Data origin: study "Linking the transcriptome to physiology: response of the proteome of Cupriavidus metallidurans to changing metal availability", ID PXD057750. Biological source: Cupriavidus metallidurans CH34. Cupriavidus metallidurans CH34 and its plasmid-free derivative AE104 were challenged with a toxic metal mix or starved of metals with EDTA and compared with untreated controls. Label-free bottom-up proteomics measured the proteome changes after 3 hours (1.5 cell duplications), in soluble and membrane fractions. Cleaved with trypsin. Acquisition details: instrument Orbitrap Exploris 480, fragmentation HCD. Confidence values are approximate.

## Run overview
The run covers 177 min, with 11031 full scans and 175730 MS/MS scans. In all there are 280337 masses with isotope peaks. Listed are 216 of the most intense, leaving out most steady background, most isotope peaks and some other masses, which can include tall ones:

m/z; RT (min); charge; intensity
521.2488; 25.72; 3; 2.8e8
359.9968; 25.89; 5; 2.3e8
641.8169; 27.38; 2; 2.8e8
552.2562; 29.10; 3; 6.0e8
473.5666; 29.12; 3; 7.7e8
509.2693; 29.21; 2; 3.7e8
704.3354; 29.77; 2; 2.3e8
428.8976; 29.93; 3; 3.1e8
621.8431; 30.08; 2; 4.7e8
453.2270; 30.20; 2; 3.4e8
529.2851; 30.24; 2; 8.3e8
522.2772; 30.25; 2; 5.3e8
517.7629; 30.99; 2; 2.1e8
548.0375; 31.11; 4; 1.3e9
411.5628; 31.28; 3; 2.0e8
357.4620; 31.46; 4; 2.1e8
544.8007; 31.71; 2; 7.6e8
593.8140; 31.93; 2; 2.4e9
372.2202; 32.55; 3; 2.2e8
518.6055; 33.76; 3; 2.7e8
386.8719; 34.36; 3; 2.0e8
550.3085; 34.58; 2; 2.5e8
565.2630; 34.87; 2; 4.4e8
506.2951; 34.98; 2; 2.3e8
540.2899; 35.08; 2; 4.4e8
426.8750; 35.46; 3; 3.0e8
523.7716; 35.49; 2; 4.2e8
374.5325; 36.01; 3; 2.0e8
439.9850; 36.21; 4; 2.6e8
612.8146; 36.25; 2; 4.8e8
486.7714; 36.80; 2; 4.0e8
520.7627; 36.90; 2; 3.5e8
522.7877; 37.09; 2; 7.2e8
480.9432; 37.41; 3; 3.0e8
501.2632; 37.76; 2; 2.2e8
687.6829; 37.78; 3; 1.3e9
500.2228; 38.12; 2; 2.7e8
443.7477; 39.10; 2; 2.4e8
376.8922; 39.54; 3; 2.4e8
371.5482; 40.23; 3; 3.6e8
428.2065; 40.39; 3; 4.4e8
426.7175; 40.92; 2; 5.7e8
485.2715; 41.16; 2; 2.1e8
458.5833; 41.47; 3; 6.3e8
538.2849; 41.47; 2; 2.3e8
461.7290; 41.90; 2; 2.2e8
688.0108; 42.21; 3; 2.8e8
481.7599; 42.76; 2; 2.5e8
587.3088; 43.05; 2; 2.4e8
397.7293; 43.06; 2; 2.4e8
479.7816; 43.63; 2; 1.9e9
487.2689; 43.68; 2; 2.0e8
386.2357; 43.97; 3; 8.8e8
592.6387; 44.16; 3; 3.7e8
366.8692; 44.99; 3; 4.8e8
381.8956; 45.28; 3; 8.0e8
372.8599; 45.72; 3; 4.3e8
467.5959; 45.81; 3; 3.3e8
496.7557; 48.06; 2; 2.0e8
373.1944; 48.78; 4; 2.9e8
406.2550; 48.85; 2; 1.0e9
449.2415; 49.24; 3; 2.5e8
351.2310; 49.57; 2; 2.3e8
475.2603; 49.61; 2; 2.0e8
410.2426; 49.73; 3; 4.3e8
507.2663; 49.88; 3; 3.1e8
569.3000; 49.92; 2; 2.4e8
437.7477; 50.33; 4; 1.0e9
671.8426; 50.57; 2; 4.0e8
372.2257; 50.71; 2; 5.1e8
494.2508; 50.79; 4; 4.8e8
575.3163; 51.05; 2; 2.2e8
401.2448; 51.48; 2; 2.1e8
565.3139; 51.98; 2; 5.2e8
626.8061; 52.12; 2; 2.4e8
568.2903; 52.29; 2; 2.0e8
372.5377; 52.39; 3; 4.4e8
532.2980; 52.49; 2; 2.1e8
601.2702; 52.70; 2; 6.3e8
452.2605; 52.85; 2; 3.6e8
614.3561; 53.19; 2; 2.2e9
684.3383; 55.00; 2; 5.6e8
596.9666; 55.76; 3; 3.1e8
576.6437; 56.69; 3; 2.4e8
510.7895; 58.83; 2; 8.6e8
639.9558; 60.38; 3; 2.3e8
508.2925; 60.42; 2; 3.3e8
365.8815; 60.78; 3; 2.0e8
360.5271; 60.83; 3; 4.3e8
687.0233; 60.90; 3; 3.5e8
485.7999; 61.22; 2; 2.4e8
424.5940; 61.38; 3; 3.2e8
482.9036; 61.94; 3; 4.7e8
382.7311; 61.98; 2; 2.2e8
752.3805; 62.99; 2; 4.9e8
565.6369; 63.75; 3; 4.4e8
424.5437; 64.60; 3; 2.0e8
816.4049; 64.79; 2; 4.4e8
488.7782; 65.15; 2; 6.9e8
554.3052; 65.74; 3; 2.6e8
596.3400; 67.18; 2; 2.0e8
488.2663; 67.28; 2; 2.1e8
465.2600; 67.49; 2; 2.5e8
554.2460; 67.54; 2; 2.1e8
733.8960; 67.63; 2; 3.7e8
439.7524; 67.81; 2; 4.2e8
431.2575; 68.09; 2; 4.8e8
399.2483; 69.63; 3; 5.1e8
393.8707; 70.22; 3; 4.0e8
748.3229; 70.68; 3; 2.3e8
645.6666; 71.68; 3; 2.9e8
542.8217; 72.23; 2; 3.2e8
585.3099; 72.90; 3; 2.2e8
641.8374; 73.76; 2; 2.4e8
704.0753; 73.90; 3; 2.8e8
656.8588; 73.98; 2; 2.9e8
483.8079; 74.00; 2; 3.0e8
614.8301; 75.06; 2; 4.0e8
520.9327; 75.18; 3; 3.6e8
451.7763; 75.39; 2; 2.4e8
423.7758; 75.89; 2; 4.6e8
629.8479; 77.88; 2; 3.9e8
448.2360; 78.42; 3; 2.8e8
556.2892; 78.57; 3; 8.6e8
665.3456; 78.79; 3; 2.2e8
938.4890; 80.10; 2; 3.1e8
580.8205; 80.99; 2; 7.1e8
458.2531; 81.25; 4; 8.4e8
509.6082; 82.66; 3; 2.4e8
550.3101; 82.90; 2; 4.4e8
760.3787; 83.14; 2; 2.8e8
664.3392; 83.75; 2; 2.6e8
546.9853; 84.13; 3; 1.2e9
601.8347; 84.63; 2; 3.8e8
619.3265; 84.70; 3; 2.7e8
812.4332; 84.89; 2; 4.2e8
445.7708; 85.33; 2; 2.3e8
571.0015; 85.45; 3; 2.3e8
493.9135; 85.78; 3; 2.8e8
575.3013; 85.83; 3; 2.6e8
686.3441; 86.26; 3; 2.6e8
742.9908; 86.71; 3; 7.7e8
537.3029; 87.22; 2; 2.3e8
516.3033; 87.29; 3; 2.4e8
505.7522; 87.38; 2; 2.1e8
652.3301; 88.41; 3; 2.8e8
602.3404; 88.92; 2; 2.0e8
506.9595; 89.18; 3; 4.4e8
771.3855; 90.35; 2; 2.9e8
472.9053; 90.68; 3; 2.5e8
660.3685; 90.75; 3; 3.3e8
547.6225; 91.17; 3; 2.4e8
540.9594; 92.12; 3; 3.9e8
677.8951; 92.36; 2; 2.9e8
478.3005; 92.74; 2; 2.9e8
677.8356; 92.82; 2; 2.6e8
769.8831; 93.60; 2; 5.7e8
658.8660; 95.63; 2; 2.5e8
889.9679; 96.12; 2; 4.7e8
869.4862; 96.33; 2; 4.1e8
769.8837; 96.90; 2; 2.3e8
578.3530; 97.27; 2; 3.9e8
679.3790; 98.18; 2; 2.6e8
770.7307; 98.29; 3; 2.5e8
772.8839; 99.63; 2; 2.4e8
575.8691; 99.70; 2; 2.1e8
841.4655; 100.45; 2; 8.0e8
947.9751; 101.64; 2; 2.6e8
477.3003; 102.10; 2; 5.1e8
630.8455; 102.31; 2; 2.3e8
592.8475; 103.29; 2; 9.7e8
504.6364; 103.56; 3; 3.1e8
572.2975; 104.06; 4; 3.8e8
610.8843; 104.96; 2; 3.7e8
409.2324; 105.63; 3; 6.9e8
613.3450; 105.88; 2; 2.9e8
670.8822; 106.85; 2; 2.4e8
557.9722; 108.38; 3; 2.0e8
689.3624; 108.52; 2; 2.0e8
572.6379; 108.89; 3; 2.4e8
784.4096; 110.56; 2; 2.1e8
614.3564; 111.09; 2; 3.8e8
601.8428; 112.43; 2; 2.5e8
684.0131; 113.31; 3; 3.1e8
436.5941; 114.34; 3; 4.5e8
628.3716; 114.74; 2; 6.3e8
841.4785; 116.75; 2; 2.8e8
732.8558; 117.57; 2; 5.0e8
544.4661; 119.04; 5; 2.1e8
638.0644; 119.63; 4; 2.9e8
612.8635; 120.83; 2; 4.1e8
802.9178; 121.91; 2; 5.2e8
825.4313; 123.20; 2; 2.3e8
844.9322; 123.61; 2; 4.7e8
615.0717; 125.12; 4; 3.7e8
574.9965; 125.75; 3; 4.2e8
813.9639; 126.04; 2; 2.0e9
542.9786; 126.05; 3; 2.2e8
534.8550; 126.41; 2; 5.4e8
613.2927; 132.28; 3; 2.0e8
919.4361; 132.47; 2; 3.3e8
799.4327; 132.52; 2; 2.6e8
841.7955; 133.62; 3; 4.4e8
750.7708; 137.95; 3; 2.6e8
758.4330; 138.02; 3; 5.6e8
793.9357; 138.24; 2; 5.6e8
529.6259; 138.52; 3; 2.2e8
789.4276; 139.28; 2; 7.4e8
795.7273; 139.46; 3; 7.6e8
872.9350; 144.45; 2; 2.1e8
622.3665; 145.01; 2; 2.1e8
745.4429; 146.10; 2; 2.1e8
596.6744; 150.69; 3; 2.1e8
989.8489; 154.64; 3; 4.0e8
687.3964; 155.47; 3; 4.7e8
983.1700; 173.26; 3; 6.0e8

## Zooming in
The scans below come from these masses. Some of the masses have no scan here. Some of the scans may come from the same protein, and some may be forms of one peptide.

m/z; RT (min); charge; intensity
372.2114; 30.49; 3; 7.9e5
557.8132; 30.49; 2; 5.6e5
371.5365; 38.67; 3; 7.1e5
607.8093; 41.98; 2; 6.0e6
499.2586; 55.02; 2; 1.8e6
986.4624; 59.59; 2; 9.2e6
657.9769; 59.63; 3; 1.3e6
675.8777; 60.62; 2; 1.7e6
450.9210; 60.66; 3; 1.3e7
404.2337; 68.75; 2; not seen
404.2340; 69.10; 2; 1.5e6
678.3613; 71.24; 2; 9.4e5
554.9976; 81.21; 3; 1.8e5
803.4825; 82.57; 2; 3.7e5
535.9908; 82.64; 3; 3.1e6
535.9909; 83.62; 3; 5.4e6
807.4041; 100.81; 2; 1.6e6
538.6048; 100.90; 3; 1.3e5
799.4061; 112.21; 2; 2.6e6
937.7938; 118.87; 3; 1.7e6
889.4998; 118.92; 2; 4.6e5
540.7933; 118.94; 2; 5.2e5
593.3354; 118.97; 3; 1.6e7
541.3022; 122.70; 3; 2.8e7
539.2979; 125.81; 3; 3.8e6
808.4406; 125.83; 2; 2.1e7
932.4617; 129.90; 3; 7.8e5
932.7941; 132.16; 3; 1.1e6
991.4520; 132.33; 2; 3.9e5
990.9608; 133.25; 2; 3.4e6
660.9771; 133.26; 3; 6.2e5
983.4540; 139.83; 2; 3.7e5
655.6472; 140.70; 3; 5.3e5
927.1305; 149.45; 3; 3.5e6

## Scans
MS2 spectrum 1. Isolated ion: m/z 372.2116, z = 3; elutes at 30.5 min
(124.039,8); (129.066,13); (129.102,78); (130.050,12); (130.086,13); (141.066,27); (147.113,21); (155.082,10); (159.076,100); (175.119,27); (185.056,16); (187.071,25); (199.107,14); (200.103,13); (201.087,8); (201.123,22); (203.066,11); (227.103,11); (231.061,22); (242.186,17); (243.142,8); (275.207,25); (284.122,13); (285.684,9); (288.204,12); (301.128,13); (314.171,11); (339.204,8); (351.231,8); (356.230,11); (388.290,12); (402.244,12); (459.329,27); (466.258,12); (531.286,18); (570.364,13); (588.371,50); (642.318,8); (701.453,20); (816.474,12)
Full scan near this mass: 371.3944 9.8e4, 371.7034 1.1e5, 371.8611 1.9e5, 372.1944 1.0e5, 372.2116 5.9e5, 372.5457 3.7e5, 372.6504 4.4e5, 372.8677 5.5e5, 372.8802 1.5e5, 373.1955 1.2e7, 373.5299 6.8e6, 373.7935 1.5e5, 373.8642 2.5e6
Putative peptide: KLNVEENIR
Probability correct: 90%
Runners-up: n/a
Protein: Lipopolysaccharide export system ATP-binding protein LptB (lptB, Q1LRN6)
Fragment matches:
m/z 175.119: y1+
m/z 242.186: b2+
m/z 288.204: y2+
m/z 339.204: b3-NH3+
m/z 356.230: b3+
m/z 402.244: y3+
m/z 531.286: y4+
m/z 642.318: y5-H2O+

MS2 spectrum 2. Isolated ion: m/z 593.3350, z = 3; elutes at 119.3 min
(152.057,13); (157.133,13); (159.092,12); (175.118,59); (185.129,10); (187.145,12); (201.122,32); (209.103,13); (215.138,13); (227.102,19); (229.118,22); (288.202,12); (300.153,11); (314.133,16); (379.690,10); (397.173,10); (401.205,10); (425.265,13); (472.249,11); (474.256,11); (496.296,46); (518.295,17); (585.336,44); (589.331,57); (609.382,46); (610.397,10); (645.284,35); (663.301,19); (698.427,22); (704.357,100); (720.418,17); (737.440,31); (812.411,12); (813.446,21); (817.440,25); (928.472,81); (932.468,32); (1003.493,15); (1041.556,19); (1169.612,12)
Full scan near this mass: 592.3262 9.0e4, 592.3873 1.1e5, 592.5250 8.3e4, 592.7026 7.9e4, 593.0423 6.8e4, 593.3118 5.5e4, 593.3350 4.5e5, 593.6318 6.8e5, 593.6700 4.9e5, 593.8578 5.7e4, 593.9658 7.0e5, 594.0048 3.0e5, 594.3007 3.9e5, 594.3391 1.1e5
Putative peptide: RLDSLLDDLQIAHLR
Probability correct: 99%
Runners-up: n/a
Protein: Lipopolysaccharide export system ATP-binding protein LptB (lptB, Q1LRN6)
Fragment matches:
m/z 157.133: internal-IA-CO
m/z 175.118: y1+
m/z 185.129: internal-IA
m/z 201.122: internal-SL
m/z 209.103: internal-AH
m/z 229.118: internal-LD
m/z 288.202: y2+
m/z 425.265: y3+
m/z 472.249: b4+
m/z 496.296: y4+
m/z 585.336: b5+
m/z 609.382: y5+
m/z 720.418: y6-NH3+
m/z 737.440: y6+
m/z 813.446: b7+
m/z 928.472: b8+
m/z 1041.556: b9+
m/z 1169.612: b10+

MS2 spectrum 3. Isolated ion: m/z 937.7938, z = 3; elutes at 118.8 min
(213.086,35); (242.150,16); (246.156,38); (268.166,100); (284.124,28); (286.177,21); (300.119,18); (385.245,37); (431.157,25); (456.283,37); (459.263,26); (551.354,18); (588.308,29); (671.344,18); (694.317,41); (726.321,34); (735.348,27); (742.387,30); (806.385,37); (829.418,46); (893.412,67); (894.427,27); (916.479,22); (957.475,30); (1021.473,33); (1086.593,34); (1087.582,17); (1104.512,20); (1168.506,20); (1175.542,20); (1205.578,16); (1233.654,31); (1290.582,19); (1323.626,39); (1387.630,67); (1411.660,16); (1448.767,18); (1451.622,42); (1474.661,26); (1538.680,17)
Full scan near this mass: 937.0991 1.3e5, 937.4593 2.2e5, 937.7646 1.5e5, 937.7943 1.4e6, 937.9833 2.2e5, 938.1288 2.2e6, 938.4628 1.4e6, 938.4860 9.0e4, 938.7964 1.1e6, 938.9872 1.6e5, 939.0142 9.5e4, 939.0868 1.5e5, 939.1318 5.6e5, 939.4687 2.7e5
Putative peptide: ATLVALQTFGSALSPDAM(ox)QSAM(ox)ENVAR
Probability correct: 99%
Runners-up: n/a
Protein: Uncharacterized protein (Rmet_0079, Q1LSB1)
Fragment matches:
m/z 213.086: internal-PD
m/z 242.150: internal-LQ
m/z 246.156: y2+
m/z 268.166: b3-H2O+
m/z 284.124: internal-PDA
m/z 286.177: b3+
m/z 300.119: internal-SPD
m/z 385.245: b4+
m/z 431.157: internal-PDAM(ox)
m/z 456.283: b5+
m/z 459.263: y4+
m/z 551.354: b6-H2O+
m/z 588.308: y5+
m/z 671.344: y6-CH4SO+
m/z 694.317: y13-CH4SO++
m/z 726.321: y13++
m/z 735.348: y6+
m/z 742.387: y7-CH4SO+
m/z 806.385: y7+
m/z 829.418: y8-CH4SO+
m/z 893.412: y8+
m/z 957.475: y9-CH4SO+
m/z 1021.473: y9+
m/z 1104.512: y10-CH4SO+
m/z 1168.506: y10+
m/z 1175.542: y11-CH4SO+
m/z 1290.582: y12-CH4SO+
m/z 1387.630: y13-CH4SO+
m/z 1451.622: y13+
m/z 1474.661: y14-CH4SO+
m/z 1538.680: y14+

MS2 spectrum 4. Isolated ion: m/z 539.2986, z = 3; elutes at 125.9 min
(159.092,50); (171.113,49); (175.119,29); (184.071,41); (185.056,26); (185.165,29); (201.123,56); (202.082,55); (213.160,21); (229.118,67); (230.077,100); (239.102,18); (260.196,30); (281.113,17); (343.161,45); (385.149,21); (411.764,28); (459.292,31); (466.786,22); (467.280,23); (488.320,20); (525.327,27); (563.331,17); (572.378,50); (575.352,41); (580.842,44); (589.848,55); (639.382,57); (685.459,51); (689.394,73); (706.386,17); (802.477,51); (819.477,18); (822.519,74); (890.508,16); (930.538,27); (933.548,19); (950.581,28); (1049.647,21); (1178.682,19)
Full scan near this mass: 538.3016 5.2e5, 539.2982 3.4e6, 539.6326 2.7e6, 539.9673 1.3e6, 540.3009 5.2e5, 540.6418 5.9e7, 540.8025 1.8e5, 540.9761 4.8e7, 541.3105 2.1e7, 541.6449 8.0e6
Putative peptide: AVESWLQLNSSLLR
Probability correct: 99%
Runners-up: n/a
Protein: Uncharacterized protein (Rmet_0079, Q1LSB1)
Fragment matches:
m/z 159.092: imm W
m/z 171.113: b2+
m/z 175.119: y1+
m/z 488.320: y4+
m/z 575.352: y5+
m/z 689.394: y6+
m/z 802.477: y7+
m/z 930.538: y8+

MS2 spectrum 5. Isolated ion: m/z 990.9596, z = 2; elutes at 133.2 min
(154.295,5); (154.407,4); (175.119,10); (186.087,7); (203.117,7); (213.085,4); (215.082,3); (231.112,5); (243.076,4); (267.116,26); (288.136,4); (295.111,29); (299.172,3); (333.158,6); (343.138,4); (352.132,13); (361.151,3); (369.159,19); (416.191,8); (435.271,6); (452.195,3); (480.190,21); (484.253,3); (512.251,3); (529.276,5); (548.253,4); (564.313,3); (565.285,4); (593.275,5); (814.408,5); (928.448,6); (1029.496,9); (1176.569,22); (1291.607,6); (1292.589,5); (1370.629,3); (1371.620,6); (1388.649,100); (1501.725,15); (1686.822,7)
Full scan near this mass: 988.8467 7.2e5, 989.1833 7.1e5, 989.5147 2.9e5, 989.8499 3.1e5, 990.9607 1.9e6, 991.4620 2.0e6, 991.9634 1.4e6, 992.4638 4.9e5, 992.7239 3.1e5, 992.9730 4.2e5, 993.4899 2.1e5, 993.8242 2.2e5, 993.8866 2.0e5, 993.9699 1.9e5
Putative peptide: M(ox)FGQLPDFTNSYEFLR
Probability correct: 99%
Runners-up: n/a
Protein: Uncharacterized protein (Rmet_0079, Q1LSB1)
Fragment matches:
m/z 175.119: y1+
m/z 186.087: internal-GQ
m/z 213.085: internal-PD
m/z 231.112: b2-CH4SO+
m/z 267.116: a2+
m/z 288.136: b3-CH4SO+
m/z 295.111: b2+
m/z 299.172: internal-GQL
m/z 333.158: internal-FGQ
m/z 352.132: b3+
m/z 416.191: b4-CH4SO+
m/z 435.271: y3+
m/z 452.195: a4+
m/z 480.190: b4+
m/z 529.276: b5-CH4SO+
m/z 564.313: y4+
m/z 593.275: b5+
m/z 814.408: y6+
m/z 928.448: y7+
m/z 1029.496: y8+
m/z 1176.569: y9+
m/z 1370.629: y11-H2O+
m/z 1371.620: y11-NH3+
m/z 1388.649: y11+
m/z 1501.725: y12+
m/z 1686.822: y14+

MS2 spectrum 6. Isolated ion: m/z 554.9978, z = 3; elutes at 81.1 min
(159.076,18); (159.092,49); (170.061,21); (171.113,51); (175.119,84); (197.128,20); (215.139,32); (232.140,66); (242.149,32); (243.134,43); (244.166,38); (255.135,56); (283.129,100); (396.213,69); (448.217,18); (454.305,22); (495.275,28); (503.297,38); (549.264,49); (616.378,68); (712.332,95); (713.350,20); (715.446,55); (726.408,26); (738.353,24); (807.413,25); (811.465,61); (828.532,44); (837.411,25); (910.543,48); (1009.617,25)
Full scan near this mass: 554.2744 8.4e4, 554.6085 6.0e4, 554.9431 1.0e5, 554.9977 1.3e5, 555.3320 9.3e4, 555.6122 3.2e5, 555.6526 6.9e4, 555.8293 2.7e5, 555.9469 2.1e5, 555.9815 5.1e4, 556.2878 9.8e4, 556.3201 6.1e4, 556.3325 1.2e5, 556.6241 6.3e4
Putative peptide: AVLELQVVNGK(cm)PLPK
Probability correct: 40%
Runners-up: something else [60%]
Protein: Lipopolysaccharide export system ATP-binding protein LptB (lptB, Q1LRN6), if the peptide is right
Fragment matches:
m/z 171.113: b2+
m/z 244.166: y2+
m/z 454.305: y4+
m/z 811.465: y7+
m/z 910.543: y8+
m/z 1009.617: y9+

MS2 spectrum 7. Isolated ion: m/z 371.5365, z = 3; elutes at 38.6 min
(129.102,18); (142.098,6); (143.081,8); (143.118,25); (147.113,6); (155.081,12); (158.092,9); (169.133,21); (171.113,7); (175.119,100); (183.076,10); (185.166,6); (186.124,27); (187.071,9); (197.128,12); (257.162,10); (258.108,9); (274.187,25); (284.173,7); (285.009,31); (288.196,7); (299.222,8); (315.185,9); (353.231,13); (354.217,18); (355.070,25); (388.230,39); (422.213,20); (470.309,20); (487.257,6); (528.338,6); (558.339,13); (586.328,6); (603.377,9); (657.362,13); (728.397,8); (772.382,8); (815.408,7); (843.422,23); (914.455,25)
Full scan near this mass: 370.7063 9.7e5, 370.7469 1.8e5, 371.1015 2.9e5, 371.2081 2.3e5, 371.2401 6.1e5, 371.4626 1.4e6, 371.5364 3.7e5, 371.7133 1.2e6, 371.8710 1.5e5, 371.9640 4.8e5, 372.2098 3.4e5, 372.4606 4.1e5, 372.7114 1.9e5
Putative peptide: unknown

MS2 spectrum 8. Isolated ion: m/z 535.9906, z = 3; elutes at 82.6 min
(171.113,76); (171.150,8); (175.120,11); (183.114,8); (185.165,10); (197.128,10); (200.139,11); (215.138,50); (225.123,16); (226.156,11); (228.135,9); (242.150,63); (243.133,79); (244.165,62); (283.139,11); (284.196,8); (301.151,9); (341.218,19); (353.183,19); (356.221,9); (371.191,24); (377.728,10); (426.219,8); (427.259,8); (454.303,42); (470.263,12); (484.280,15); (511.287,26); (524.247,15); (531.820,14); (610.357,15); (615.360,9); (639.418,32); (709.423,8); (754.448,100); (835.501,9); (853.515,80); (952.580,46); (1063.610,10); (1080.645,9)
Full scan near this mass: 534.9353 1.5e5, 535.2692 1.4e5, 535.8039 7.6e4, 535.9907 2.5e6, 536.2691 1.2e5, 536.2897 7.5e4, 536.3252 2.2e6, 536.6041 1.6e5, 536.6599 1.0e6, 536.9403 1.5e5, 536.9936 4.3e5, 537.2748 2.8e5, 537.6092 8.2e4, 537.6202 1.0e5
Putative peptide: AVLELQVVN(deam)GKPLPK
Probability correct: 99%
Runners-up: n/a
Protein: Lipopolysaccharide export system ATP-binding protein LptB (lptB, Q1LRN6)
Fragment matches:
m/z 171.113: b2+
m/z 200.139: internal-QV-CO
m/z 215.138: internal-LE-CO
m/z 225.123: internal-LE-H2O
m/z 226.156: y2-H2O+
m/z 228.135: internal-QV
m/z 242.150: internal-LQ
m/z 243.133: internal-LE
m/z 244.165: y2+
m/z 284.196: b3+
m/z 301.151: internal-N(deam)GK
m/z 341.218: internal-LQV
m/z 353.183: internal-ELQ-H2O
m/z 371.191: internal-ELQ
m/z 377.728: y7++
m/z 427.259: y8++
m/z 454.303: y4+
m/z 470.263: internal-ELQV
m/z 639.418: y6+
m/z 709.423: y13-H2O++
m/z 754.448: y7+
m/z 835.501: b8-NH3+
m/z 853.515: y8+
m/z 952.580: y9+
m/z 1063.610: y10-NH3+
m/z 1080.645: y10+

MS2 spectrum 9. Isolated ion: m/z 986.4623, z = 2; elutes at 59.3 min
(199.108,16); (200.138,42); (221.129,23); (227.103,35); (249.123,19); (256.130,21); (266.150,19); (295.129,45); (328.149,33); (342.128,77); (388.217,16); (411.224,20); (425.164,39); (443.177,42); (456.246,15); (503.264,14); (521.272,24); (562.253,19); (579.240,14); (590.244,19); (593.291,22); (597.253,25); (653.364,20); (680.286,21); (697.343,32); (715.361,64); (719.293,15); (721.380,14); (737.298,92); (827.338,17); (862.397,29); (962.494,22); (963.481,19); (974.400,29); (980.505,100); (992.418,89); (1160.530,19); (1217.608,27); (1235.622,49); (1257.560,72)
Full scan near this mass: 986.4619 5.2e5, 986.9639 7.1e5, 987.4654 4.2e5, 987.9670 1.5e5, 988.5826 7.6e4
Putative peptide: STAKPETPPAPGTPEDTFE
Probability correct: 90%
Runners-up: n/a
Protein: Uncharacterized protein (Rmet_0079, Q1LSB1)
Fragment matches:
m/z 199.108: internal-TP
m/z 200.138: internal-AK
m/z 221.129: internal-TF-CO
m/z 227.103: internal-PE
m/z 249.123: internal-TF
m/z 256.130: internal-PGT
m/z 266.150: internal-PPA
m/z 295.129: y2+
m/z 328.149: internal-PET
m/z 342.128: internal-PED
m/z 388.217: b4+
m/z 443.177: internal-TPED
m/z 456.246: internal-KPET
m/z 521.272: internal-PPAPGT
m/z 590.244: internal-PEDTF
m/z 593.291: internal-PETPPA
m/z 597.253: internal-PGTPED
m/z 697.343: b7-H2O+
m/z 715.361: b7+
m/z 719.293: y6-H2O+
m/z 737.298: y6+
m/z 962.494: b10-H2O+
m/z 963.481: b10-NH3+
m/z 974.400: y9-H2O+
m/z 980.505: b10+
m/z 992.418: y9+
m/z 1217.608: b13-H2O+
m/z 1235.622: b13+
m/z 1257.560: y12+

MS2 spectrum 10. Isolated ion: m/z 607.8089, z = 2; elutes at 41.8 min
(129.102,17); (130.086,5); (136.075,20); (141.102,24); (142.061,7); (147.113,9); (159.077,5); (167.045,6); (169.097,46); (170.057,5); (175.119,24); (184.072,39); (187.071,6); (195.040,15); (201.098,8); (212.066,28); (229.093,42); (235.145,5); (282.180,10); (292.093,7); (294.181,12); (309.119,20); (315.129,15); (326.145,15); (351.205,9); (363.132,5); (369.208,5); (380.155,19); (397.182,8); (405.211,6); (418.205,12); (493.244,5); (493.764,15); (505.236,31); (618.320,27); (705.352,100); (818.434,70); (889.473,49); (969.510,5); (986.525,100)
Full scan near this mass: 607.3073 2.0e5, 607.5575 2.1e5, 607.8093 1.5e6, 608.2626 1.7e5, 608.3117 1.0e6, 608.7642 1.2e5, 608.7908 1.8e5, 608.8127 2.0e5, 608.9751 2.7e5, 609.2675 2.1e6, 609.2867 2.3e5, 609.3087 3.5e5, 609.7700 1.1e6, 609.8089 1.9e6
Putative peptide: NNPALSLSGGER
Probability correct: 99%
Runners-up: n/a
Protein: Lipopolysaccharide export system ATP-binding protein LptB (lptB, Q1LRN6)
Fragment matches:
m/z 141.102: internal-PA-CO
m/z 159.077: internal-GE-CO
m/z 169.097: internal-PA
m/z 175.119: y1+
m/z 187.071: internal-GE
m/z 201.098: a2+
m/z 212.066: b2-NH3+
m/z 229.093: b2+
m/z 282.180: internal-PAL
m/z 309.119: b3-NH3+
m/z 326.145: b3+
m/z 380.155: b4-NH3+
m/z 397.182: b4+
m/z 418.205: y4+
m/z 493.244: b5-NH3+
m/z 493.764: y10++
m/z 505.236: y5+
m/z 618.320: y6+
m/z 705.352: y7+
m/z 818.434: y8+
m/z 889.473: y9+
m/z 986.525: y10+

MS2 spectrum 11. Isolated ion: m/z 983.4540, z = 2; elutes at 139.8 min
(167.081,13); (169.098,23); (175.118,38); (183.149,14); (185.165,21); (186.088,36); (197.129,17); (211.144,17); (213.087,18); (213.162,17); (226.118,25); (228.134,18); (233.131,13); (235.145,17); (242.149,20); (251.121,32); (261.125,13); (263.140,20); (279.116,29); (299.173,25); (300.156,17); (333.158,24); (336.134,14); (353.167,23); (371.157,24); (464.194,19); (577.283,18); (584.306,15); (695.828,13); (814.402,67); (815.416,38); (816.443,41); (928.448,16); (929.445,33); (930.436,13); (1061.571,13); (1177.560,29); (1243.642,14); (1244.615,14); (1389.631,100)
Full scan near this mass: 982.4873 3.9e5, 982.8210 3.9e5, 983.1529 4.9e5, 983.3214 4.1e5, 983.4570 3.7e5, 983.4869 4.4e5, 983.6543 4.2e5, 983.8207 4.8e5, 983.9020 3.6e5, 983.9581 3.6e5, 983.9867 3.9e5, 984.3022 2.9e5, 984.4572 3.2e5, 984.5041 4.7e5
Putative peptide: MFGQLPDFTN(deam)SYEFLR
Probability correct: 95%
Runners-up: n/a
Protein: Uncharacterized protein (Rmet_0079, Q1LSB1)
Fragment matches:
m/z 175.118: y1+
m/z 251.121: a2+
m/z 279.116: b2+
m/z 299.173: internal-GQL
m/z 333.158: internal-FGQ
m/z 336.134: b3+
m/z 464.194: b4+
m/z 577.283: b5+
m/z 814.402: y6+
m/z 929.445: y7+
m/z 1177.560: y9+
m/z 1389.631: y11+

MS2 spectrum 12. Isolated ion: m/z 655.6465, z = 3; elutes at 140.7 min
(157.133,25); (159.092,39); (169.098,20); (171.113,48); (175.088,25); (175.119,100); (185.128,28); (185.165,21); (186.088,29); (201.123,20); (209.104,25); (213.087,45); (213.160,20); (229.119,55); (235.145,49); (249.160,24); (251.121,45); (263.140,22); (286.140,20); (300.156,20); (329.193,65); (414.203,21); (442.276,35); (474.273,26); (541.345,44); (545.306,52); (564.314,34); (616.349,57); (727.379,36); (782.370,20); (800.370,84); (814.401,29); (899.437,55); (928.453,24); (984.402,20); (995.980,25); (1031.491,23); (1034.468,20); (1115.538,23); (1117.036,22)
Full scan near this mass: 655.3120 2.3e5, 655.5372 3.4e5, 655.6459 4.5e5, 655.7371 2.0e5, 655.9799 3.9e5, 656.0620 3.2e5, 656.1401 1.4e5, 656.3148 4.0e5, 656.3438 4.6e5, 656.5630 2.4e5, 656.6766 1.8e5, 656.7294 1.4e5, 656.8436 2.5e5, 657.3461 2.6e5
Relative to scan 11, the neutral mass is about 0.98 Da lighter. The peaks in common include that scan's y1+ and y6+. Moved by the same mass: that scan's y7+ to 928.453.
Putative peptide: MFGQLPDFTNSYEFLR
Probability correct: 90%
Runners-up: n/a
Protein: Uncharacterized protein (Rmet_0079, Q1LSB1)
Fragment matches:
m/z 175.119: y1+
m/z 251.121: a2+
m/z 564.314: y4+
m/z 727.379: y5+
m/z 814.401: y6+
m/z 928.453: y7+

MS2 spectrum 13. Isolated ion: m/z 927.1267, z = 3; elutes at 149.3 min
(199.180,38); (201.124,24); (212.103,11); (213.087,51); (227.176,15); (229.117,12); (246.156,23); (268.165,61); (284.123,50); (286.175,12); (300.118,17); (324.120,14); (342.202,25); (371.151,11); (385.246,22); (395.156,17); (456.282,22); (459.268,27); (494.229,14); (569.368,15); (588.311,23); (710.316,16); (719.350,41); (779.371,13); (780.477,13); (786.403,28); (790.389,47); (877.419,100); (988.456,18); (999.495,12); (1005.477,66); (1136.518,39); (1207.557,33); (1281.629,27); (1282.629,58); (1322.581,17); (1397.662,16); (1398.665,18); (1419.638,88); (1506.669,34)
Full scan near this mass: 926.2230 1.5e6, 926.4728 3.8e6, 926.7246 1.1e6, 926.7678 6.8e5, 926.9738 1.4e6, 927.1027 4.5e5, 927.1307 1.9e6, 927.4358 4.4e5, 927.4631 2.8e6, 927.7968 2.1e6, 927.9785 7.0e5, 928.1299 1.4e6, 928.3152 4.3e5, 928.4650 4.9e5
Relative to scan 3, the neutral mass is about 32.00 Da lighter. The peaks in common include that scan's b3+, b4+, b5+, y2+, y4+ and y5+. Moved by the same mass, divided by the ion's charge: scan 3's y10+ to 1136.518, y13+ to 1419.638, y13++ to 710.316, y14+ to 1506.669.
Putative peptide: ATLVALQTFGSALSPDAMQSAMENVAR
Probability correct: 99%
Runners-up: n/a
Protein: Uncharacterized protein (Rmet_0079, Q1LSB1)
Fragment matches:
m/z 201.124: internal-LS
m/z 213.087: internal-PD
m/z 246.156: y2+
m/z 268.165: b3-H2O+
m/z 284.123: internal-PDA
m/z 286.175: b3+
m/z 300.118: internal-SPD
m/z 385.246: b4+
m/z 456.282: b5+
m/z 459.268: y4+
m/z 569.368: b6+
m/z 588.311: y5+
m/z 710.316: y13++
m/z 719.350: y6+
m/z 790.389: y7+
m/z 877.419: y8+
m/z 988.456: y9-NH3+
m/z 1005.477: y9+
m/z 1136.518: y10+
m/z 1207.557: y11+
m/z 1322.581: y12+
m/z 1419.638: y13+
m/z 1506.669: y14+

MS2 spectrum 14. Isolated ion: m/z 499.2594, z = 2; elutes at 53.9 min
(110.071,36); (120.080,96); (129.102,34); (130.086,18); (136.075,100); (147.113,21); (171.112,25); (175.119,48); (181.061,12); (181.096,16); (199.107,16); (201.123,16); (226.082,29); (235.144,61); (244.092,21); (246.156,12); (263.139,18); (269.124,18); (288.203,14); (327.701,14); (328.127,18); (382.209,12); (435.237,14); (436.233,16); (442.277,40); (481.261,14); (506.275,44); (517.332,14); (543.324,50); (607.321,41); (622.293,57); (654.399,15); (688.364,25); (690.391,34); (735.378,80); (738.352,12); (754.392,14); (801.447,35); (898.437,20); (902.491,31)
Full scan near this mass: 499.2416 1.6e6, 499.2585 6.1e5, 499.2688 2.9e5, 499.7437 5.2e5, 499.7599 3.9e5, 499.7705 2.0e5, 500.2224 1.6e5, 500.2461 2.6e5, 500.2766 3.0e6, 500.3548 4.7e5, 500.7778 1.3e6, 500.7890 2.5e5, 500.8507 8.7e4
Putative peptide: VYLGENFR
Probability correct: 99%
Runners-up: n/a
Protein: Lipopolysaccharide export system ATP-binding protein LptB (lptB, Q1LRN6)
Fragment matches:
m/z 120.080: imm F
m/z 136.075: imm Y
m/z 171.112: internal-LG
m/z 175.119: y1+
m/z 226.082: internal-EN-H2O
m/z 235.144: a2+
m/z 244.092: internal-EN
m/z 263.139: b2+
m/z 436.233: y3+
m/z 622.293: y5+
m/z 735.378: y6+
m/z 898.437: y7+

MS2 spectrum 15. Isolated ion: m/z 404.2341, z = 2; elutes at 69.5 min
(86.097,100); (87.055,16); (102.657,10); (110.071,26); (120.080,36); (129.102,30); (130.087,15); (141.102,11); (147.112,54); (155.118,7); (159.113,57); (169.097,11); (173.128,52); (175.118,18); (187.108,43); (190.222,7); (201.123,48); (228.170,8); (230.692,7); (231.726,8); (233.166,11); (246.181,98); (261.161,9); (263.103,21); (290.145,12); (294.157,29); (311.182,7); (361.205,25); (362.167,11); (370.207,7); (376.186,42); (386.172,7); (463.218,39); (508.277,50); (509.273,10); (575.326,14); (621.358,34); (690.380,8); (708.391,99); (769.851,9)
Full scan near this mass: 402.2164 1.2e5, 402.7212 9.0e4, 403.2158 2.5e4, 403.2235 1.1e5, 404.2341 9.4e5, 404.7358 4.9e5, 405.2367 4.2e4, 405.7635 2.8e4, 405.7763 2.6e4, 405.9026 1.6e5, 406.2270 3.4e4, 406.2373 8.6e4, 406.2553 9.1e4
Putative peptide: SVIDFVK
Probability correct: 50%
Runners-up: something else [50%]
Protein: Acyltransferase 3 (Rmet_4573, Q1LEJ1), if the peptide is right
Fragment matches:
m/z 86.097: imm L/I
m/z 120.080: imm F
m/z 129.102: y1-H2O+
m/z 130.087: y1-NH3+
m/z 147.112: y1+
m/z 159.113: a2+
m/z 169.097: b2-H2O+
m/z 187.108: b2+
m/z 228.170: y2-H2O+
m/z 246.181: y2+
m/z 263.103: internal-DF
m/z 311.182: y5++
m/z 376.186: internal-IDF
m/z 508.277: y4+
m/z 621.358: y5+

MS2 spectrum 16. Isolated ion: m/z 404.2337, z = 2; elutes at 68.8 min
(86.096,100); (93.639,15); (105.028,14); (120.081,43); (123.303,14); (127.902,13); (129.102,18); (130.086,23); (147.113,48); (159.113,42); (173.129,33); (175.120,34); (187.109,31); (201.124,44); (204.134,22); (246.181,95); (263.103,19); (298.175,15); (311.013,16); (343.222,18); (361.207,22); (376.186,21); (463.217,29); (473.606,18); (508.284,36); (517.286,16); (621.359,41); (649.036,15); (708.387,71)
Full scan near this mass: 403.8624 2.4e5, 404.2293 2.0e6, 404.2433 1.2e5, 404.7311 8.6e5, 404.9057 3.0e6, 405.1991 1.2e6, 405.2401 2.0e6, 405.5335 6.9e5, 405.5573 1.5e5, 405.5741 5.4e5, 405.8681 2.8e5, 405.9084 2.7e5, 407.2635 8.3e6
Putative peptide: SVIDFVK
Probability correct: 75%
Runners-up: something else [25%]
Protein: Acyltransferase 3 (Rmet_4573, Q1LEJ1), if the peptide is right
Fragment matches:
m/z 86.096: imm L/I
m/z 120.081: imm F
m/z 129.102: y1-H2O+
m/z 130.086: y1-NH3+
m/z 147.113: y1+
m/z 159.113: a2+
m/z 187.109: b2+
m/z 246.181: y2+
m/z 263.103: internal-DF
m/z 376.186: internal-IDF
m/z 508.284: y4+
m/z 621.359: y5+

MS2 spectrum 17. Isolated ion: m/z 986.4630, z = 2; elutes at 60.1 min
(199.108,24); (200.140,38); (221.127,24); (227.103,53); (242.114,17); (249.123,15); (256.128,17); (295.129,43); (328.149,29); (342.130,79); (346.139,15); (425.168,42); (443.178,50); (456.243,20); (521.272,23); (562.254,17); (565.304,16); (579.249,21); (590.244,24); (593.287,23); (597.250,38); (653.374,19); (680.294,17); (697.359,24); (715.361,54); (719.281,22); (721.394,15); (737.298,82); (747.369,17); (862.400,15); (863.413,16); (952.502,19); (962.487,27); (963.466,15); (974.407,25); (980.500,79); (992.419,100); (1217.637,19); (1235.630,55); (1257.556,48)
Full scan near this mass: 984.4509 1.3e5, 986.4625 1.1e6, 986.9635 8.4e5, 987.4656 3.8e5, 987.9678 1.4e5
Same precursor as scan 9. Recurring here: that scan's b7+, b10+, b13+, y2+, y6+, y9+ and y12+.
Putative peptide: STAKPETPPAPGTPEDTFE
Probability correct: 60%
Runners-up: something else [40%]
Protein: Uncharacterized protein (Rmet_0079, Q1LSB1), if the peptide is right
Fragment matches:
m/z 199.108: internal-TP
m/z 200.140: internal-AK
m/z 221.127: internal-TF-CO
m/z 227.103: internal-PE
m/z 242.114: b3-H2O+
m/z 249.123: internal-TF
m/z 256.128: internal-PGT
m/z 295.129: y2+
m/z 328.149: internal-PET
m/z 342.130: internal-PED
m/z 443.178: internal-TPED
m/z 456.243: internal-KPET
m/z 521.272: internal-PPAPGT
m/z 590.244: internal-PEDTF
m/z 593.287: internal-PETPPA
m/z 597.250: internal-PGTPED
m/z 697.359: b7-H2O+
m/z 715.361: b7+
m/z 719.281: y6-H2O+
m/z 737.298: y6+
m/z 952.502: a10+
m/z 962.487: b10-H2O+
m/z 963.466: b10-NH3+
m/z 974.407: y9-H2O+
m/z 980.500: b10+
m/z 992.419: y9+
m/z 1235.630: b13+
m/z 1257.556: y12+

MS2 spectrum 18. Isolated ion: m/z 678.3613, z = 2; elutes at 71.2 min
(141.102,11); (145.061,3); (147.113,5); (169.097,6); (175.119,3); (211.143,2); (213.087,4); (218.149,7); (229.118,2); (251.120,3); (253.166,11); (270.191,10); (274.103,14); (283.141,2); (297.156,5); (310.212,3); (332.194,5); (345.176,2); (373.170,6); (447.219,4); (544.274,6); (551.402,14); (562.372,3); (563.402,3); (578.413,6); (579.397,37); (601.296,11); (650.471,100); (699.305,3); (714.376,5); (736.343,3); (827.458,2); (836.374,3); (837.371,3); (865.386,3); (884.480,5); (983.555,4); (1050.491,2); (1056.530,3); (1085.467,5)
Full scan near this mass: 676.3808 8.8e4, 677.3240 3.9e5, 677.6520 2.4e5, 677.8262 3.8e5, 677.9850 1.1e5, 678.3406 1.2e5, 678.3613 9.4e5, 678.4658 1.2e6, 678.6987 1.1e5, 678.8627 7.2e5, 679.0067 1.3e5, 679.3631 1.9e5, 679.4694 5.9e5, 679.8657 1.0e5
Putative peptide: SGEVVGLLGPN(deam)GAGK
Probability correct: 98%
Runners-up: n/a
Protein: Lipopolysaccharide export system ATP-binding protein LptB (lptB, Q1LRN6)
Fragment matches:
m/z 145.061: b2+
m/z 147.113: y1+
m/z 274.103: b3+
m/z 332.194: y4+
m/z 345.176: a4+
m/z 373.170: b4+
m/z 447.219: y5+
m/z 544.274: y6+
m/z 601.296: y7+
m/z 714.376: y8+
m/z 827.458: y9+
m/z 884.480: y10+
m/z 983.555: y11+

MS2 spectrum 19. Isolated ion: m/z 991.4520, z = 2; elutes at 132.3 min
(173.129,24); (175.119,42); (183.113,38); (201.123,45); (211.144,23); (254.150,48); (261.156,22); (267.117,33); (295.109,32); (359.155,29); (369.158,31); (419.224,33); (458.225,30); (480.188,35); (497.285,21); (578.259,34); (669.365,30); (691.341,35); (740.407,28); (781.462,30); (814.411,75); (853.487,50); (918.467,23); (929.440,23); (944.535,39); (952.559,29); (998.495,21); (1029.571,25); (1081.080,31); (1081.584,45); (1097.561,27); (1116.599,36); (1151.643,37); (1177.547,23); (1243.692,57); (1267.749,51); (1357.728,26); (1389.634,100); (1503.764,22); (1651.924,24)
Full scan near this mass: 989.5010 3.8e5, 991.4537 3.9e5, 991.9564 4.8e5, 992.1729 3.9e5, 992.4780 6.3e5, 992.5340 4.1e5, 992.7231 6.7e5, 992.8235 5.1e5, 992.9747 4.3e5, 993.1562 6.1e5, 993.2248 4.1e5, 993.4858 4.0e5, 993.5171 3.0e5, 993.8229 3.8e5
Relative to scan 5, the neutral mass is about 0.98 Da heavier. Recurring here: scan 5's b2+, b4+, y1+ and y6+. Shifted by that mass: scan 5's y7+ to 929.440, y9+ to 1177.547, y11+ to 1389.634.
Putative peptide: M(ox)FGQLPDFTN(deam)SYEFLR
Probability correct: 90%
Runners-up: n/a
Protein: Uncharacterized protein (Rmet_0079, Q1LSB1)
Fragment matches:
m/z 175.119: y1+
m/z 267.117: a2+
m/z 295.109: b2+
m/z 480.188: b4+
m/z 814.411: y6+
m/z 929.440: y7+
m/z 1177.547: y9+
m/z 1389.634: y11+

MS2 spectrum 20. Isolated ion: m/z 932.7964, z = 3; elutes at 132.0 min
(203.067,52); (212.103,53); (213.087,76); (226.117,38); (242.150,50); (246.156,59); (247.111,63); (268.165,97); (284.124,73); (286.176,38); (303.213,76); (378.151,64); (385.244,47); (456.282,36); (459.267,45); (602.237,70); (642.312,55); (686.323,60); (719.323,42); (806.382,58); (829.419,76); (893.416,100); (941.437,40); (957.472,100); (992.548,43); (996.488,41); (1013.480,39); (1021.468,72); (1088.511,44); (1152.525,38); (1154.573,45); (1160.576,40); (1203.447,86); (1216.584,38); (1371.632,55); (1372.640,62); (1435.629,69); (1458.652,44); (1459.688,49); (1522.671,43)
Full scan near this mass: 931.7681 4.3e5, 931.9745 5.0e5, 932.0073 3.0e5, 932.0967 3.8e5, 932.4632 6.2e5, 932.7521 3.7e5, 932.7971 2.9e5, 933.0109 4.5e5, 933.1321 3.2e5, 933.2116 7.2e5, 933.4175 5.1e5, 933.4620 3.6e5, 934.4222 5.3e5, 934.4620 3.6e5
Putative peptide: ATLVALQTFGSALSPDAMQSAM(ox)ENVAR with an M+1 precursor
Probability correct: 90%
Runners-up: n/a
Protein: Uncharacterized protein (Rmet_0079, Q1LSB1)
Fragment matches:
m/z 246.156: y2+
m/z 268.165: b3-H2O+
m/z 284.124: internal-PDA
m/z 286.176: b3+
m/z 385.244: b4+
m/z 456.282: b5+
m/z 459.267: y4+
m/z 806.382: y7+
m/z 829.419: y8-CH4SO+
m/z 893.416: y8+
m/z 957.472: y9-CH4SO+
m/z 1021.468: y9+
m/z 1088.511: y10-CH4SO+
m/z 1371.632: y13-CH4SO+
m/z 1372.640: y13-CH4SO+ 13C
m/z 1435.629: y13+
m/z 1522.671: y14+

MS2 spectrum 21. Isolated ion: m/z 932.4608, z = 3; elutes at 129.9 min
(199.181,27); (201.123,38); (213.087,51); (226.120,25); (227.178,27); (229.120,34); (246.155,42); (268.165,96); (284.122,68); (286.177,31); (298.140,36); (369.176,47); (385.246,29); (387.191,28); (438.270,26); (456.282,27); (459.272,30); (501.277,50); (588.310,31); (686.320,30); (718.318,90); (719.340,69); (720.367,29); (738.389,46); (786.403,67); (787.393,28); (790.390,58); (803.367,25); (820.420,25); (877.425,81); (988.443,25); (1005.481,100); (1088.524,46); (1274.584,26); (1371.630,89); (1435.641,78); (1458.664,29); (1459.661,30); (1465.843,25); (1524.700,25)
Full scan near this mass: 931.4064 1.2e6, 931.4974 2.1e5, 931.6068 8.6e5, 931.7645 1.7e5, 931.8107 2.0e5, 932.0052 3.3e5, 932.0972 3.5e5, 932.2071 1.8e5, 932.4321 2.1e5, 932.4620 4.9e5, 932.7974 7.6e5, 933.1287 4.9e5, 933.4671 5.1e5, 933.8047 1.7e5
Relative to scan 3, this peptide measures about 16.00 Da lighter. The peaks in common include scan 3's b3+, b4+, b5+, y2+, y4+ and y5+. Moved by the same mass: scan 3's y6+ to 719.340, y7+ to 790.390, y8+ to 877.425, y9+ to 1005.481, y13+ to 1435.641.
Putative peptide: ATLVALQTFGSALSPDAM(ox)QSAMENVAR
Probability correct: 90%
Runners-up: n/a
Protein: Uncharacterized protein (Rmet_0079, Q1LSB1)
Fragment matches:
m/z 201.123: internal-LS
m/z 213.087: internal-PD
m/z 246.155: y2+
m/z 268.165: b3-H2O+
m/z 284.122: internal-PDA
m/z 286.177: b3+
m/z 385.246: b4+
m/z 387.191: y7-NH3++
m/z 438.270: b5-H2O+
m/z 456.282: b5+
m/z 459.272: y4+
m/z 588.310: y5+
m/z 686.320: y13-CH4SO++
m/z 718.318: y13++
m/z 719.340: y6+
m/z 790.390: y7+
m/z 877.425: y8+
m/z 988.443: y9-NH3+
m/z 1005.481: y9+
m/z 1088.524: y10-CH4SO+
m/z 1274.584: y12-CH4SO+
m/z 1371.630: y13-CH4SO+
m/z 1435.641: y13+
m/z 1458.664: y14-CH4SO+
m/z 1459.661: y14-CH4SO+ 13C

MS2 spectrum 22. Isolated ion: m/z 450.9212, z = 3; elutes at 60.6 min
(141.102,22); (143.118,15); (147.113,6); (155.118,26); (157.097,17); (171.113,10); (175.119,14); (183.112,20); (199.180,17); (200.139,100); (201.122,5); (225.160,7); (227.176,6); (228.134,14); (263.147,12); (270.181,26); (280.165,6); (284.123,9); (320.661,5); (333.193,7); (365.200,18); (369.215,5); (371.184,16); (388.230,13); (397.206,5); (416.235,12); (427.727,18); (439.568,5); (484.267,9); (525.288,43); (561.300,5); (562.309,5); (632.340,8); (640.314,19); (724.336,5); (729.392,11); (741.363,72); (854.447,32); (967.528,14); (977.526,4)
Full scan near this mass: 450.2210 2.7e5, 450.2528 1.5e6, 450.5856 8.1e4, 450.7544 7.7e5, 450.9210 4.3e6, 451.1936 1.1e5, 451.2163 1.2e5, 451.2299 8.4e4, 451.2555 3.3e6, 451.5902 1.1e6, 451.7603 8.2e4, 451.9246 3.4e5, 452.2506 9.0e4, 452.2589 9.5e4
Putative peptide: NIGVLITDHNVR
Probability correct: 99%
Runners-up: n/a
Protein: Lipopolysaccharide export system ATP-binding protein LptB (lptB, Q1LRN6)
Fragment matches:
m/z 143.118: internal-IG-CO
m/z 157.097: internal-GV
m/z 171.113: internal-IG
m/z 175.119: y1+
m/z 199.180: internal-LI-CO
m/z 200.139: a2+
m/z 227.176: internal-LI
m/z 228.134: b2+
m/z 263.147: y4++
m/z 270.181: internal-IGV
m/z 320.661: y5++
m/z 371.184: y6++
m/z 388.230: y3+
m/z 427.727: y7++
m/z 484.267: y8++
m/z 525.288: y4+
m/z 562.309: y10++
m/z 640.314: y5+
m/z 724.336: y6-NH3+
m/z 741.363: y6+
m/z 854.447: y7+
m/z 967.528: y8+

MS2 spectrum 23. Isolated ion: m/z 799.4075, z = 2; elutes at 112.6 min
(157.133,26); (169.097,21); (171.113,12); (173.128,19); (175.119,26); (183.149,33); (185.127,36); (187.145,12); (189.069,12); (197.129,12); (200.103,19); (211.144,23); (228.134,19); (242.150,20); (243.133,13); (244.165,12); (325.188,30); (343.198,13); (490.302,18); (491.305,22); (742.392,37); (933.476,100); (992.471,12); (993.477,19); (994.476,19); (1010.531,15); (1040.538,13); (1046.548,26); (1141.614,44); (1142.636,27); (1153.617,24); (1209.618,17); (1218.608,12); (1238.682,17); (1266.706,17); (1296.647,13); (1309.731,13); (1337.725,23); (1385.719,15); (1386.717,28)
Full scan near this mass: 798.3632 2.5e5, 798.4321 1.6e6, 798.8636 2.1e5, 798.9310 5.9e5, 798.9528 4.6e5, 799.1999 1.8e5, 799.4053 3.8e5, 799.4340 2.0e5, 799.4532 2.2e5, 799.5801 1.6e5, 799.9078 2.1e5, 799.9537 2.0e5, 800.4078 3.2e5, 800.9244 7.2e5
Putative peptide: MGLSYLPQEASVFR
Probability correct: 90%
Runners-up: n/a
Protein: Lipopolysaccharide export system ATP-binding protein LptB (lptB, Q1LRN6)
Fragment matches:
m/z 175.119: y1+
m/z 189.069: b2+
m/z 933.476: y8+
m/z 1046.548: y9+
m/z 1209.618: y10+
m/z 1296.647: y11+

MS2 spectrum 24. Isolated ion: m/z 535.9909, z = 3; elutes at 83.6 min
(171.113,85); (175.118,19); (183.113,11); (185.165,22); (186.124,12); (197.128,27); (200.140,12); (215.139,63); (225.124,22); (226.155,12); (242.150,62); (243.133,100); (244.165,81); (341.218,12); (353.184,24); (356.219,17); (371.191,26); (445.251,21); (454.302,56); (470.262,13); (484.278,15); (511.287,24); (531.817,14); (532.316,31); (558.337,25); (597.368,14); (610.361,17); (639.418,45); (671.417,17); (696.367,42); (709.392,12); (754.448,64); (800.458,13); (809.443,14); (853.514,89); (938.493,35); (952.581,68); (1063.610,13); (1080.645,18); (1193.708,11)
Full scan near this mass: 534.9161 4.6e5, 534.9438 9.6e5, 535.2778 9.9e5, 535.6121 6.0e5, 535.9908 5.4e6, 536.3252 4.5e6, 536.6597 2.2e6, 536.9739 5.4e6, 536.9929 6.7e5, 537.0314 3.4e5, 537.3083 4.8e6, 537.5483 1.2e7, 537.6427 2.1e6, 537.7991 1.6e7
Same precursor as scan 8. Shared peaks include scan 8's b2+, y2+, y4+, y6+, y7+, y8+, y9+ and y10+.
Putative peptide: AVLELQVVN(deam)GKPLPK
Probability correct: 99%
Runners-up: n/a
Protein: Lipopolysaccharide export system ATP-binding protein LptB (lptB, Q1LRN6)
Fragment matches:
m/z 171.113: b2+
m/z 186.124: internal-GK
m/z 215.139: internal-LE-CO
m/z 225.124: internal-LE-H2O
m/z 226.155: y2-H2O+
m/z 242.150: internal-LQ
m/z 243.133: internal-LE
m/z 244.165: y2+
m/z 341.218: internal-LQV
m/z 353.184: internal-ELQ-H2O
m/z 356.219: internal-LEL
m/z 371.191: internal-ELQ
m/z 454.302: y4+
m/z 470.262: internal-ELQV
m/z 484.278: internal-LELQ
m/z 532.316: y10-NH3++
m/z 597.368: y11++
m/z 639.418: y6+
m/z 754.448: y7+
m/z 853.514: y8+
m/z 952.581: y9+
m/z 1063.610: y10-NH3+
m/z 1080.645: y10+

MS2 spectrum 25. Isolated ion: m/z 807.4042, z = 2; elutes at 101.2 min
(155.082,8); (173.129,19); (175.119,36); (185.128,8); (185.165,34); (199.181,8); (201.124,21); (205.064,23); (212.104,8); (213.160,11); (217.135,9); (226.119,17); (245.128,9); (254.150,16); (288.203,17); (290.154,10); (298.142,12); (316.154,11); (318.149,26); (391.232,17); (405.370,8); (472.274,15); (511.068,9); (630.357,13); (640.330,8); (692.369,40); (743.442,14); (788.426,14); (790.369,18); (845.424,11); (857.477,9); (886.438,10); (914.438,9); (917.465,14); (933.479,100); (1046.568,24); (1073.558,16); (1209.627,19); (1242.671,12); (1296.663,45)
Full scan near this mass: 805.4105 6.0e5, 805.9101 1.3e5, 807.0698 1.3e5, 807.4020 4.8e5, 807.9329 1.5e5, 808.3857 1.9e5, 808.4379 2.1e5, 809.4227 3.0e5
Compared with scan 23, this peptide measures about 15.99 Da heavier. Recurring here: that scan's y1+, y8+, y9+, y10+ and y11+. Shifted by that mass: scan 23's b2+ to 205.064.
Putative peptide: M(ox)GLSYLPQEASVFR
Probability correct: 90%
Runners-up: n/a
Protein: Lipopolysaccharide export system ATP-binding protein LptB (lptB, Q1LRN6)
Fragment matches:
m/z 175.119: y1+
m/z 205.064: b2+
m/z 254.150: b3-CH4SO+
m/z 290.154: a3+
m/z 318.149: b3+
m/z 640.330: y11-NH3++
m/z 933.479: y8+
m/z 1046.568: y9+
m/z 1209.627: y10+
m/z 1296.663: y11+

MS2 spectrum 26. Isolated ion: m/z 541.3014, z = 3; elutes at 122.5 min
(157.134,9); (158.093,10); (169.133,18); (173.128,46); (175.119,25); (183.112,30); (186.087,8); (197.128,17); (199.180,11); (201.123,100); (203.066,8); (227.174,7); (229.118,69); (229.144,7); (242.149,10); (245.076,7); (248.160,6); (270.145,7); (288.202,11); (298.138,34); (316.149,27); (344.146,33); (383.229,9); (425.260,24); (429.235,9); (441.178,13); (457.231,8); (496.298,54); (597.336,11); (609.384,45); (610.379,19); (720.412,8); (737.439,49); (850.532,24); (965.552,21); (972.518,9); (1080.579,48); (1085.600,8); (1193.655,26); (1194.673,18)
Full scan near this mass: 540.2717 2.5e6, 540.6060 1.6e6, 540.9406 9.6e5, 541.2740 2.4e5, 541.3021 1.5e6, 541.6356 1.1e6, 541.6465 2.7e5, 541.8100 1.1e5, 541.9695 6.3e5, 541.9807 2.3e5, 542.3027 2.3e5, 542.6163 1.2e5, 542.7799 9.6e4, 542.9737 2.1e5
Compared with scan 2, this peptide measures about 156.10 Da lighter. Recurring here: that scan's y1+, y2+, y3+, y4+, y5+ and y6+. Moved by the same mass: scan 2's b4+ to 316.149 (b3+ here), b5+ to 429.235 (b4+ here).
Putative peptide: LDSLLDDLQIAHLR
Probability correct: 99%
Runners-up: n/a
Protein: Lipopolysaccharide export system ATP-binding protein LptB (lptB, Q1LRN6)
Fragment matches:
m/z 158.093: y1-NH3+
m/z 175.119: y1+
m/z 199.180: internal-LL-CO
m/z 201.123: a2+
m/z 203.066: internal-DS
m/z 227.174: internal-LL
m/z 229.118: b2+
m/z 242.149: internal-LQ
m/z 288.202: y2+
m/z 298.138: b3-H2O+
m/z 316.149: b3+
m/z 344.146: internal-LDD
m/z 425.260: y3+
m/z 429.235: b4+
m/z 457.231: internal-LLDD
m/z 496.298: y4+
m/z 597.336: y10++
m/z 609.384: y5+
m/z 720.412: y6-NH3+
m/z 737.439: y6+
m/z 850.532: y7+
m/z 965.552: y8+
m/z 1080.579: y9+
m/z 1193.655: y10+

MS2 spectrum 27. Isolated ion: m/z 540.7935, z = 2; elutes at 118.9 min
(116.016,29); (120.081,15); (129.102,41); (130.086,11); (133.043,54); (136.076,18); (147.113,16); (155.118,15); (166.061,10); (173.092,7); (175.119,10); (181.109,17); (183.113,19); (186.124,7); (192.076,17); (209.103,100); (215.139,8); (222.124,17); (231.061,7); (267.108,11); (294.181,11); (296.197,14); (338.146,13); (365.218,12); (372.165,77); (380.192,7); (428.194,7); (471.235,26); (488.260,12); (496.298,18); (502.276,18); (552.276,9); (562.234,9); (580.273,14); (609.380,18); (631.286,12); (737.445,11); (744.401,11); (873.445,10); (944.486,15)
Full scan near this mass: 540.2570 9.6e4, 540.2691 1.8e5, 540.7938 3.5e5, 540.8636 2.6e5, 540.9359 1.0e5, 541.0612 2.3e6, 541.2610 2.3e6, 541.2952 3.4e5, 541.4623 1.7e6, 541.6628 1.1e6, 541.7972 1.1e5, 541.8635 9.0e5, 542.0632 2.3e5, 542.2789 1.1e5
Relative to scan 26, the neutral mass is about 541.31 Da lighter. Shared peaks include scan 26's y1+, y4+, y5+ and y6+.
Putative peptide: DDLQIAHLR
Probability correct: 90%
Runners-up: n/a
Protein: Lipopolysaccharide export system ATP-binding protein LptB (lptB, Q1LRN6)
Fragment matches:
m/z 175.119: y1+
m/z 231.061: b2+
m/z 496.298: y4+
m/z 609.380: y5+
m/z 737.445: y6+

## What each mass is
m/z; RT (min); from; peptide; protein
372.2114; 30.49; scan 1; KLNVEENIR; lptB
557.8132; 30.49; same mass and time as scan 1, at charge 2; KLNVEENIR; lptB
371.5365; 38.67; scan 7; no label; -
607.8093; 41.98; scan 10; NNPALSLSGGER; lptB
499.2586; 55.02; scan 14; VYLGENFR; lptB
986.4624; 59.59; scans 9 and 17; STAKPETPPAPGTPEDTFE; Uncharacterized protein (Q1LSB1)
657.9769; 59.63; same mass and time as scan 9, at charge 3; STAKPETPPAPGTPEDTFE; Uncharacterized protein (Q1LSB1)
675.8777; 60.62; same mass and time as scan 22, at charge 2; NIGVLITDHNVR; lptB
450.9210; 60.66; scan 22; NIGVLITDHNVR; lptB
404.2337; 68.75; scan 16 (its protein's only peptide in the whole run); SVIDFVK (uncertain); Acyltransferase 3 (Q1LEJ1), if the peptide is right (rests on one peptide)
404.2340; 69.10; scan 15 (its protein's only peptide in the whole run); SVIDFVK (uncertain); Acyltransferase 3 (Q1LEJ1), if the peptide is right (rests on one peptide)
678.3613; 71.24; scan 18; SGEVVGLLGPN(deam)GAGK; lptB
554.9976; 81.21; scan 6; AVLELQVVNGK(cm)PLPK (only a guess); lptB, if the peptide is right
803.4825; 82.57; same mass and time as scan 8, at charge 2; AVLELQVVN(deam)GKPLPK; lptB
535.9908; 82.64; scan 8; AVLELQVVN(deam)GKPLPK; lptB
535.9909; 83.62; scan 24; AVLELQVVN(deam)GKPLPK; lptB
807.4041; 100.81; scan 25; M(ox)GLSYLPQEASVFR; lptB
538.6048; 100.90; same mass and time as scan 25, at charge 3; M(ox)GLSYLPQEASVFR; lptB
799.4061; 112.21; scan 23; MGLSYLPQEASVFR; lptB
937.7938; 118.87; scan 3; ATLVALQTFGSALSPDAM(ox)QSAM(ox)ENVAR; Uncharacterized protein (Q1LSB1)
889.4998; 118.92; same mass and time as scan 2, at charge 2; RLDSLLDDLQIAHLR; lptB
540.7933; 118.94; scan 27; DDLQIAHLR; lptB
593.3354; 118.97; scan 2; RLDSLLDDLQIAHLR; lptB
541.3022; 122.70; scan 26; LDSLLDDLQIAHLR; lptB
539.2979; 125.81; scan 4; AVESWLQLNSSLLR; Uncharacterized protein (Q1LSB1)
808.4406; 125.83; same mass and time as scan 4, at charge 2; AVESWLQLNSSLLR; Uncharacterized protein (Q1LSB1)
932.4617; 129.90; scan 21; ATLVALQTFGSALSPDAM(ox)QSAMENVAR; Uncharacterized protein (Q1LSB1)
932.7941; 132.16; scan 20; ATLVALQTFGSALSPDAMQSAM(ox)ENVAR with an M+1 precursor; Uncharacterized protein (Q1LSB1)
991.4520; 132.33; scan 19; M(ox)FGQLPDFTN(deam)SYEFLR; Uncharacterized protein (Q1LSB1)
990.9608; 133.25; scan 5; M(ox)FGQLPDFTNSYEFLR; Uncharacterized protein (Q1LSB1)
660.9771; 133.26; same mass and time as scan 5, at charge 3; M(ox)FGQLPDFTNSYEFLR; Uncharacterized protein (Q1LSB1)
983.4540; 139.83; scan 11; MFGQLPDFTN(deam)SYEFLR; Uncharacterized protein (Q1LSB1)
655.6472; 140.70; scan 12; MFGQLPDFTNSYEFLR; Uncharacterized protein (Q1LSB1)
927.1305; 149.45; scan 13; ATLVALQTFGSALSPDAMQSAMENVAR; Uncharacterized protein (Q1LSB1)

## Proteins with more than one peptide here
- Scans 1, 2, 8, 10, 14, 18, 22, 23, 24, 25, 26 and 27: 10 peptides of Lipopolysaccharide export system ATP-binding protein LptB (lptB, Q1LRN6). These scans cover residues 46-60, 96-133, 139-165, 209-220 and 255-262 of its 263 residues. Scan 6 may belong here too.
- Scans 3, 4, 5, 9, 11, 12, 13, 19, 20 and 21: 4 peptides of Uncharacterized protein (Rmet_0079, Q1LSB1). These scans cover residues 1-16, 54-67, 78-104 and 281-299 of its 299 residues. Scan 17 may belong here too.